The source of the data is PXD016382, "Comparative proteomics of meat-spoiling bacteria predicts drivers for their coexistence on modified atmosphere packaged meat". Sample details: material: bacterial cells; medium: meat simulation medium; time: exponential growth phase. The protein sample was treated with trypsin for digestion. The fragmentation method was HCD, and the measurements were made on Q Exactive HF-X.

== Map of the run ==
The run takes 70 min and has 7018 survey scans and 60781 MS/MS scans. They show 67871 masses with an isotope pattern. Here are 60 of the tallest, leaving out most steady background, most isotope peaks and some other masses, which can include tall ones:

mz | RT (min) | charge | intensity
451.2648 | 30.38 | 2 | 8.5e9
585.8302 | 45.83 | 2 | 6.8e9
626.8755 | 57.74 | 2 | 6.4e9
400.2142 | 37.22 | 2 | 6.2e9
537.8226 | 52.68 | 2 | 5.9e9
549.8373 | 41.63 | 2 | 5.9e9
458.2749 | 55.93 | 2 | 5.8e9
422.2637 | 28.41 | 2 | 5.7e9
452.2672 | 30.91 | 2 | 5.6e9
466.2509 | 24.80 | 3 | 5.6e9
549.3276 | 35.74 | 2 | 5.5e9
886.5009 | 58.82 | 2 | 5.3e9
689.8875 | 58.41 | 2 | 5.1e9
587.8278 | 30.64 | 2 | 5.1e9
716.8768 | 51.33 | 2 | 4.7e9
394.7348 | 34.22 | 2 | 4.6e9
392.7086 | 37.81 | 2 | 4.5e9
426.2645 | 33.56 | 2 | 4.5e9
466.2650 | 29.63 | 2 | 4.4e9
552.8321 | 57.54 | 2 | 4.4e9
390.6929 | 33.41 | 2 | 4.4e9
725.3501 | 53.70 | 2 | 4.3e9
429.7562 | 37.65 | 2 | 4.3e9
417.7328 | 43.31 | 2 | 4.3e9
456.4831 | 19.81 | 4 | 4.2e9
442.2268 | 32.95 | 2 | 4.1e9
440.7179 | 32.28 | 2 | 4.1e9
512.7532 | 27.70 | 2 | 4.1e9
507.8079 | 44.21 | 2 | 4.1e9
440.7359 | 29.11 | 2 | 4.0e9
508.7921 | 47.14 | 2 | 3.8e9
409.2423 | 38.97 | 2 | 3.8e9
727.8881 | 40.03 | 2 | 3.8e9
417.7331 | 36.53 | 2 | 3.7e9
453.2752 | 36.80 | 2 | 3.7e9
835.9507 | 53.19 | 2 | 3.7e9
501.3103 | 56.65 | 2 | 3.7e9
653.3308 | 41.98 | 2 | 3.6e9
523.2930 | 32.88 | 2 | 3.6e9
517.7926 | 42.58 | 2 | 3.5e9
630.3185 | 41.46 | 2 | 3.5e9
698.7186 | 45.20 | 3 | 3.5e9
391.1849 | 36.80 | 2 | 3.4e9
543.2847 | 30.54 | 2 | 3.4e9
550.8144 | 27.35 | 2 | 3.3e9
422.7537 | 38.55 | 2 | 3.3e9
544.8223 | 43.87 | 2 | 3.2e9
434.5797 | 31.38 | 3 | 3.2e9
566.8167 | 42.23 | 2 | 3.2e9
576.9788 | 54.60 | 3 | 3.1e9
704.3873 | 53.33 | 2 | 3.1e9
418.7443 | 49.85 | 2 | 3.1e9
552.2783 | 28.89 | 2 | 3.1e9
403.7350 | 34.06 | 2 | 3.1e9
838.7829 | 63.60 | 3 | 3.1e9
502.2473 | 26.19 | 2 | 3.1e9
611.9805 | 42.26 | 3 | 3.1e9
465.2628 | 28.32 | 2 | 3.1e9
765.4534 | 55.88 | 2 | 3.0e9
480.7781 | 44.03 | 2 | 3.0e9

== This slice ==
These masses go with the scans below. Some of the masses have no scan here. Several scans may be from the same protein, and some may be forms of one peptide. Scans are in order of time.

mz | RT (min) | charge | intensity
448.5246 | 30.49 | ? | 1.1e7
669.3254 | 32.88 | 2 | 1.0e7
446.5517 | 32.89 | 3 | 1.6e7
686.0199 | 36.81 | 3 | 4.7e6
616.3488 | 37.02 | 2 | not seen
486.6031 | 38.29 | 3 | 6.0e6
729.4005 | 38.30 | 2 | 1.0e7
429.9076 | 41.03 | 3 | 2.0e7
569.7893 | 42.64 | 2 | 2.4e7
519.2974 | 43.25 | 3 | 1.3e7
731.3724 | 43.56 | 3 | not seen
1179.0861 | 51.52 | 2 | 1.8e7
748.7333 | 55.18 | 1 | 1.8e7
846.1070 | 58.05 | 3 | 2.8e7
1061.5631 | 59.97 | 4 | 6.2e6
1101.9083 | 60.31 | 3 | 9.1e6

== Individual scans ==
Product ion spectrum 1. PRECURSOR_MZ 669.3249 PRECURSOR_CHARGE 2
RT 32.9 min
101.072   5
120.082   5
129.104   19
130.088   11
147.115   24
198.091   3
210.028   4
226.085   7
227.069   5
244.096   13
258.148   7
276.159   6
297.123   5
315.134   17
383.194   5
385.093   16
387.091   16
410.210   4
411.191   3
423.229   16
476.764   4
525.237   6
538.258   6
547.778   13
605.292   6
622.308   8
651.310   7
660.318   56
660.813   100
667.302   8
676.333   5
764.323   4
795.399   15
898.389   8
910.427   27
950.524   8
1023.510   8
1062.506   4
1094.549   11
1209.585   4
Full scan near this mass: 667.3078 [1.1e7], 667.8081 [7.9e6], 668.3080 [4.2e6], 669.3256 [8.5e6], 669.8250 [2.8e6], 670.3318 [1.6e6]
Plausible peptides: {"QDAIDKEDFEK": 0.99}
Fragment annotation:
* 101.072 = a1
* 120.082 = imm F
* 129.104 = y1-18
* 130.088 = y1-17
* 147.115 = y1
* 226.085 = b2-18
* 227.069 = b2-17
* 244.096 = b2
* 258.148 = y2-18
* 276.159 = y2
* 297.123 = b3-18
* 315.134 = b3
* 410.210 = b4-18
* 411.191 = b4-17
* 423.229 = y3
* 525.237 = b5-18
* 538.258 = y4
* 547.778 = y9^2+
* 605.292 = y10^2+
* 660.318 = parent-18^2+
* 660.813 = parent-17^2+
* 667.302 = y5
* 795.399 = y6
* 898.389 = b8-17
* 910.427 = y7
* 1023.510 = y8
* 1094.549 = y9
* 1209.585 = y10

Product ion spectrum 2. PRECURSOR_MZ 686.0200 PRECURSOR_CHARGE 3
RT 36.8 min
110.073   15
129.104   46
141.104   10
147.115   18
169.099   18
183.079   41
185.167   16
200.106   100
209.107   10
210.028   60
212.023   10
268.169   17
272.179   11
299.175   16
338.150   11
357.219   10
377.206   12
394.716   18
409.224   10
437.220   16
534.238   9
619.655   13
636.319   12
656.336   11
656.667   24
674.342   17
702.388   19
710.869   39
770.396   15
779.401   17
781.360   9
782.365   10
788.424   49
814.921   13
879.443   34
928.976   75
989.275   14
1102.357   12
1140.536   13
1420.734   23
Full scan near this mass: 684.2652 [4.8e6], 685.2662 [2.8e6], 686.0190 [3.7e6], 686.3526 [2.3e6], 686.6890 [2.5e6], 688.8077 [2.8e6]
Plausible peptides: {"AQVEAHPEMFKPQSVTEK": 0.99}
Fragment annotation:
* 110.073 = imm H
* 129.104 = y1-18
* 147.115 = y1
* 183.079 = b2-17
* 200.106 = b2
* 209.107 = int. AH
* 299.175 = b3
* 338.150 = int. EAH
* 377.206 = y3
* 394.716 = y7^2+
* 437.220 = int. VEAH
* 619.655 = y16^3+
* 636.319 = b6
* 674.342 = y6-17
* 710.869 = y12^2+
* 770.396 = y13-18^2+
* 779.401 = y13^2+
* 788.424 = y7
* 814.921 = y14^2+
* 879.443 = y15^2+
* 928.976 = y16^2+
* 1140.536 = b10
* 1420.734 = y12

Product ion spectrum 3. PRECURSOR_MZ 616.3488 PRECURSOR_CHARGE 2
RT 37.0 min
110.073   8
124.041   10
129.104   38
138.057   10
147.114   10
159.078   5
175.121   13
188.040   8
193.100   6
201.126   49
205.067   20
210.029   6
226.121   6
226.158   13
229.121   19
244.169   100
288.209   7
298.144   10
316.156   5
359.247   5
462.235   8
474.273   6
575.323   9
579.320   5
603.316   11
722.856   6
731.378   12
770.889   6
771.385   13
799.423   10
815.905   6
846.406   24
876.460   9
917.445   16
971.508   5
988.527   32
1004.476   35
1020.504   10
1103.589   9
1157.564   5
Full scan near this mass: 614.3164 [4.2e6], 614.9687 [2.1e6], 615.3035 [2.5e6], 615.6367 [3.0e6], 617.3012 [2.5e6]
Plausible peptides: {"KNLTMTIADPK": 0.90}
Fragment annotation:
* 129.104 = y1-18
* 147.114 = y1
* 226.121 = b2-17
* 226.158 = y2-18
* 244.169 = y2
* 876.460 = y8
* 988.527 = b9
* 1103.589 = y10
Another precursor seems to contribute: DLSADQEDAIR, charge 2, m/z 616.80; its peaks: y1 175.121, b2 229.121, y2 288.209, b3 316.156, y3 359.247, y4 474.273, y5 603.316, y6 731.378, y7 846.406, y8 917.445, y9 1004.476

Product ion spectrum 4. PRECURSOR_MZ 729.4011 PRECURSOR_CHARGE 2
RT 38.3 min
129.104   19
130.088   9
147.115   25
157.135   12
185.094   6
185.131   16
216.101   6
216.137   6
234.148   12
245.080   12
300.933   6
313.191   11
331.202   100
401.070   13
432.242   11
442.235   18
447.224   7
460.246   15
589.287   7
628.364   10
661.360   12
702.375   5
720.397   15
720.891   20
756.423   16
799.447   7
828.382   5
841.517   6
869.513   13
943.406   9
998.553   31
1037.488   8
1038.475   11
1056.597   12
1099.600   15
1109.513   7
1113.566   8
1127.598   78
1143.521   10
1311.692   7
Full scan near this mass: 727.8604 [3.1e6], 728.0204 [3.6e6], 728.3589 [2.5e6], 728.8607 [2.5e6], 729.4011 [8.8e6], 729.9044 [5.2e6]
Plausible peptides: {"RFQPVQIEEPSK": 0.99}
Fragment annotation:
* 129.104 = y1-18
* 130.088 = y1-17
* 147.115 = y1
* 185.094 = int. PS
* 216.137 = y2-18
* 234.148 = y2
* 313.191 = y3-18
* 331.202 = y3
* 432.242 = b3
* 442.235 = y4-18
* 460.246 = y4
* 589.287 = y5
* 628.364 = b5
* 702.375 = y6
* 720.397 = parent-18^2+
* 720.891 = parent-17^2+
* 756.423 = b6
* 841.517 = a7
* 869.513 = b7
* 998.553 = b8
* 1099.600 = a9
* 1127.598 = b9
* 1311.692 = b11

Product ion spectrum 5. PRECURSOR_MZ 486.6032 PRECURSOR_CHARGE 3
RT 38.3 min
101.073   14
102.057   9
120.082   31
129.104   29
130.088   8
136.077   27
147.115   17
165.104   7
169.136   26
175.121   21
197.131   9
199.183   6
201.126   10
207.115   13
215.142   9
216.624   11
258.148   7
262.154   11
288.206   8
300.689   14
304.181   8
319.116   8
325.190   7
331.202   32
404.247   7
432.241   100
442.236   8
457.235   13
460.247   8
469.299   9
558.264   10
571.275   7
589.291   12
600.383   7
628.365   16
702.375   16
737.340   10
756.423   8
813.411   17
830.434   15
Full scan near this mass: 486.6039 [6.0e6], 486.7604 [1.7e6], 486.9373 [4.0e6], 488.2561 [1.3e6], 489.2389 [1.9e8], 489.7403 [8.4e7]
Same neutral mass as scan 4, at another charge and at about the same time. The peaks in common include scan 4's b3, b5, b6, y1, y3, y4, y5 and y6.
Plausible peptides: {"RFQPVQIEEPSK": 0.99}
Fragment annotation:
* 101.073 = imm Q
* 102.057 = imm E
* 120.082 = imm F
* 129.104 = y1-18
* 130.088 = y1-17
* 147.115 = y1
* 169.136 = int. PV-28
* 197.131 = int. PV
* 216.624 = b3^2+
* 304.181 = b2
* 325.190 = int. QPV
* 331.202 = y3
* 404.247 = a3
* 432.241 = b3
* 442.236 = y4-18
* 460.247 = y4
* 571.275 = y5-18
* 589.291 = y5
* 628.365 = b5
* 702.375 = y6
* 756.423 = b6
* 813.411 = y7-17
* 830.434 = y7

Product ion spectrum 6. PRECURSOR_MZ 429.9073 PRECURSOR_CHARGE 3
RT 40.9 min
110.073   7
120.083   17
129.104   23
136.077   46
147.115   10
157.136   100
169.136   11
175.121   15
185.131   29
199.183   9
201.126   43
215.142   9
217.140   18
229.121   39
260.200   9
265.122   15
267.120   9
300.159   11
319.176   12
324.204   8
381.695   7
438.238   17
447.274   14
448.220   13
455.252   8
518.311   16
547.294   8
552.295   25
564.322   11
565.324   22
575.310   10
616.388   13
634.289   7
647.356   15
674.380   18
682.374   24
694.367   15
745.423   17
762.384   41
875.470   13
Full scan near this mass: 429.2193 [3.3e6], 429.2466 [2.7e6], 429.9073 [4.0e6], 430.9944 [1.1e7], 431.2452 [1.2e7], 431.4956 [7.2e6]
Plausible peptides: {"AIDLIDEAGSRK": 0.99}
Fragment annotation:
* 129.104 = y1-18
* 147.115 = y1
* 157.136 = a2
* 185.131 = b2
* 300.159 = b3
* 381.695 = y7^2+
* 438.238 = y8^2+
* 447.274 = y4
* 518.311 = y5
* 552.295 = y10^2+
* 647.356 = y6
* 762.384 = y7
* 875.470 = y8

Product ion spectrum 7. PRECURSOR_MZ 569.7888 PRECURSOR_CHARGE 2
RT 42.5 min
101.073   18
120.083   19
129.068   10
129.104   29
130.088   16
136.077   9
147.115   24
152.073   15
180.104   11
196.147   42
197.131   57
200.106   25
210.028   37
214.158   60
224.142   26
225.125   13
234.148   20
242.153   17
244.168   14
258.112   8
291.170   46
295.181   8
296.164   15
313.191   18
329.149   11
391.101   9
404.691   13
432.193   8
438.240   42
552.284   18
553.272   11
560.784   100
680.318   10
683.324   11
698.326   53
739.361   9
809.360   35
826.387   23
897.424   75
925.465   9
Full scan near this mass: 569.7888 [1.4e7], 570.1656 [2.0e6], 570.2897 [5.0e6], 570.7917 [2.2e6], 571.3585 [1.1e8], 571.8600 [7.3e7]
Plausible peptides: {"QLAQEMFGSK": 0.99}
Fragment annotation:
* 101.073 = a1
* 120.083 = imm F
* 129.104 = y1-18
* 130.088 = y1-17
* 147.115 = y1
* 200.106 = int. AQ
* 214.158 = a2
* 224.142 = b2-18
* 225.125 = b2-17
* 234.148 = y2
* 242.153 = b2
* 258.112 = int. QE
* 291.170 = y3
* 295.181 = b3-18
* 296.164 = b3-17
* 313.191 = b3
* 329.149 = int. AQE
* 404.691 = y7-18^2+
* 438.240 = y4
* 552.284 = b5-18
* 553.272 = b5-17
* 560.784 = parent-18^2+
* 680.318 = y6-18
* 683.324 = b6-18
* 698.326 = y6
* 809.360 = y7-17
* 826.387 = y7
* 897.424 = y8

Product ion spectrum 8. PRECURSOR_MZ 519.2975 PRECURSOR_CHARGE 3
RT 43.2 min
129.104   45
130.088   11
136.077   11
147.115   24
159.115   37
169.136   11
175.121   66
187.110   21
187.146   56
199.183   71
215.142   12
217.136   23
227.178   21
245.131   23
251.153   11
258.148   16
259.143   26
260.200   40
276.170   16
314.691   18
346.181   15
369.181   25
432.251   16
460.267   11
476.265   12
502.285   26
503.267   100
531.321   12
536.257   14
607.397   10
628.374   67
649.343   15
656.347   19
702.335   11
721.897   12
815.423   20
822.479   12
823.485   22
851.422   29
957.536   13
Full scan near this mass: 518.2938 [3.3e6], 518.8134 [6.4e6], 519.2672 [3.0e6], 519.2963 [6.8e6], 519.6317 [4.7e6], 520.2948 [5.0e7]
Plausible peptides: {"IIEDKTDIPVGDLK": 0.99}
Fragment annotation:
* 129.104 = y1-18
* 130.088 = y1-17
* 147.115 = y1
* 199.183 = a2
* 227.178 = b2
* 260.200 = y2
* 314.691 = y6^2+
* 369.181 = int. PVGD
* 432.251 = y4
* 531.321 = y5
* 628.374 = y6
* 656.347 = y12-18^2+
* 721.897 = y13^2+
* 815.423 = b7
* 957.536 = y9
Another precursor seems to contribute: SVAMIMETR, charge 2, m/z 519.27; its peaks: y1 175.121, b2 187.110, b3 258.148, y2 276.170, y4 536.257, y5 649.343, y7 851.422

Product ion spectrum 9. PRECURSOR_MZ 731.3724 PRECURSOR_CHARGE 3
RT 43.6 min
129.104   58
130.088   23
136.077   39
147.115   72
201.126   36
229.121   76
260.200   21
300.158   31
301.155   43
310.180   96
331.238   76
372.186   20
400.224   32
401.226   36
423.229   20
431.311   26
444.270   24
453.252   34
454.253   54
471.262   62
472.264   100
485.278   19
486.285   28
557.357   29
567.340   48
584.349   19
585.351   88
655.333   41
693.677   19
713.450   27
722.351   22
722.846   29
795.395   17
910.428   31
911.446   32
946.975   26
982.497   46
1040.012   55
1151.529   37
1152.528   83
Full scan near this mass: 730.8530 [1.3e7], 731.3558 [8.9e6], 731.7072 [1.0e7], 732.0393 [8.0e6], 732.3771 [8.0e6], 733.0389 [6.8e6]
Compared with scan 1, the neutral mass is about 854.46 Da heavier. Shared peaks include that scan's y1, y3, y6 and y7.
Plausible peptides: {"IDAADQLKQDAIDKEDFEK": 0.90}
Fragment annotation:
* 129.104 = y1-18
* 130.088 = y1-17
* 147.115 = y1
* 201.126 = a2
* 229.121 = b2
* 300.158 = b3
* 423.229 = y3
* 485.278 = int. DQLK
* 655.333 = y17^3+
* 693.677 = y18^3+
* 795.395 = y6
* 910.428 = y7
* 946.975 = y16^2+
* 982.497 = y17^2+
* 1040.012 = y18^2+

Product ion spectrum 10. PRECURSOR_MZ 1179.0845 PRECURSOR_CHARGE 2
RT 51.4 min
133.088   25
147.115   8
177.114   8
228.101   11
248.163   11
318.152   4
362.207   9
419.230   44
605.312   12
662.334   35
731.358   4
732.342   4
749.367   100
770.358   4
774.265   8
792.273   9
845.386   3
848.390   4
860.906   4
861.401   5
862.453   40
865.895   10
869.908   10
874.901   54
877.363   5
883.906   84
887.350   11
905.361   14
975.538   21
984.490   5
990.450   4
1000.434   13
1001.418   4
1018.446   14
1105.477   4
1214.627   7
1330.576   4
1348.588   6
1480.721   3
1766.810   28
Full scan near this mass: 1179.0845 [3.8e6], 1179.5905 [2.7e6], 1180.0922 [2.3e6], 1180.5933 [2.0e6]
Plausible peptides: unknown

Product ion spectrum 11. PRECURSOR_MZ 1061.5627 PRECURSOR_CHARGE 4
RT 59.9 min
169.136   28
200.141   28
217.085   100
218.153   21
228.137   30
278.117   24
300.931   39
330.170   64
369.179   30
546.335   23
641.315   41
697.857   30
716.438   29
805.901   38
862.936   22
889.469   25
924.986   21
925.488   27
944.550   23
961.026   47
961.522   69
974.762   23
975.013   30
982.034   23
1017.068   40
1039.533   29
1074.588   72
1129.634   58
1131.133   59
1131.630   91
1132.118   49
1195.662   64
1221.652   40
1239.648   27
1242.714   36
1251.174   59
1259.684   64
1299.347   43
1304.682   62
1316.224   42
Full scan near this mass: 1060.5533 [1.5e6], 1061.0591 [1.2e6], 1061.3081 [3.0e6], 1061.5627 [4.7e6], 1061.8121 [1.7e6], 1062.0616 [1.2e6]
Plausible peptides: {"TDIPVGDLKDNEANQLQELDNQLAQHVIGQDIAVQTVAK isolated at M+2": 0.85}
Fragment annotation:
* 200.141 = y2-18
* 217.085 = b2
* 218.153 = y2
* 228.137 = int. VQ
* 330.170 = b3
* 369.179 = int. PVGD
* 546.335 = y5
* 716.438 = y7
* 805.901 = b15^2+
* 944.550 = y9
* 1017.068 = y19^2+
* 1074.588 = y20^2+
* 1129.634 = y11
* 1131.133 = y21^2+
* 1131.630 = y21^2+ isotope
* 1195.662 = y22^2+
* 1242.714 = y12
* 1251.174 = y23-17^2+
* 1259.684 = y23^2+
* 1304.682 = y36^3+
* 1316.224 = y24^2+

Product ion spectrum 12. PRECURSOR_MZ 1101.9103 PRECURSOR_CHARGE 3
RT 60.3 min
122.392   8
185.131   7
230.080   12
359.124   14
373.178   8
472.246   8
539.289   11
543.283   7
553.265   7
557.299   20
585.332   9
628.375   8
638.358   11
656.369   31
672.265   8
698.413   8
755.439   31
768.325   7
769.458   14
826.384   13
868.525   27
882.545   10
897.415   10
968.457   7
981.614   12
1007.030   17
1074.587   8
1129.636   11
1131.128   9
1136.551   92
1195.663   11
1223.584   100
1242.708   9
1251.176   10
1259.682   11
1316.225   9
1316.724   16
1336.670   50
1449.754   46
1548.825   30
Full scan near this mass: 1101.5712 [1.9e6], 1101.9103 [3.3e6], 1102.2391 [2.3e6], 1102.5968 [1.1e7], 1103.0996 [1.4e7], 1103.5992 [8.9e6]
Plausible peptides: {"DNEANQLQELDNQLAQHVIGQDIAVQTVAK isolated at M+1": 0.90}
Fragment annotation:
* 230.080 = b2
* 359.124 = b3
* 628.375 = y6-17
* 672.265 = b6
* 768.325 = b7-17
* 1074.587 = y20^2+
* 1129.636 = y11
* 1131.128 = y21^2+
* 1195.663 = y22^2+
* 1251.176 = y23-17^2+
* 1259.682 = y23^2+
* 1316.225 = y24^2+
* 1316.724 = y24^2+ isotope

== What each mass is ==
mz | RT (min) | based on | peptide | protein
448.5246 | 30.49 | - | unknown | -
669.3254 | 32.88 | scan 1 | QDAIDKEDFEK | ATP-dependent Clp protease ATP-binding subunit (A0AB35FY37)
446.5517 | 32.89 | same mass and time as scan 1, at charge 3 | QDAIDKEDFEK | ATP-dependent Clp protease ATP-binding subunit (A0AB35FY37)
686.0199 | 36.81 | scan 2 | AQVEAHPEMFKPQSVTEK | ATP-dependent Clp protease ATP-binding subunit (A0AB35FY37)
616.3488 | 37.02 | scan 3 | KNLTMTIADPK | ATP-dependent Clp protease ATP-binding subunit (A0AB35FY37)
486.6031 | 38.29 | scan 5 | RFQPVQIEEPSK | ATP-dependent Clp protease ATP-binding subunit (A0AB35FY37)
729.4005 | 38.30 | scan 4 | RFQPVQIEEPSK | ATP-dependent Clp protease ATP-binding subunit (A0AB35FY37)
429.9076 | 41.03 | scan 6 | AIDLIDEAGSRK | ATP-dependent Clp protease ATP-binding subunit (A0AB35FY37)
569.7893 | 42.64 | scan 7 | QLAQEMFGSK | ATP-dependent Clp protease ATP-binding subunit (A0AB35FY37)
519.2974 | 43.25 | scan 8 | IIEDKTDIPVGDLK | ATP-dependent Clp protease ATP-binding subunit (A0AB35FY37)
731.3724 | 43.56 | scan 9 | IDAADQLKQDAIDKEDFEK | ATP-dependent Clp protease ATP-binding subunit (A0AB35FY37)
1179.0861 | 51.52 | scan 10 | unknown | -
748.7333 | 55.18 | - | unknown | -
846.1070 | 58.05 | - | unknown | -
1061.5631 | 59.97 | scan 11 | TDIPVGDLKDNEANQLQELDNQLAQHVIGQDIAVQTVAK isolated at M+2 | ATP-dependent Clp protease ATP-binding subunit (A0AB35FY37)
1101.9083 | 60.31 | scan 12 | DNEANQLQELDNQLAQHVIGQDIAVQTVAK isolated at M+1 | ATP-dependent Clp protease ATP-binding subunit (A0AB35FY37)

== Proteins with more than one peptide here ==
- Scans 1, 2, 3, 4, 5, 6, 7, 8, 9, 11 and 12: 10 peptides of ATP-dependent Clp protease ATP-binding subunit (KII88_03160, A0AB35FY37). These scans cover residues 222-233, 280-301, 307-325, 341-358, 363-406 and 441-450 of its 687 residues.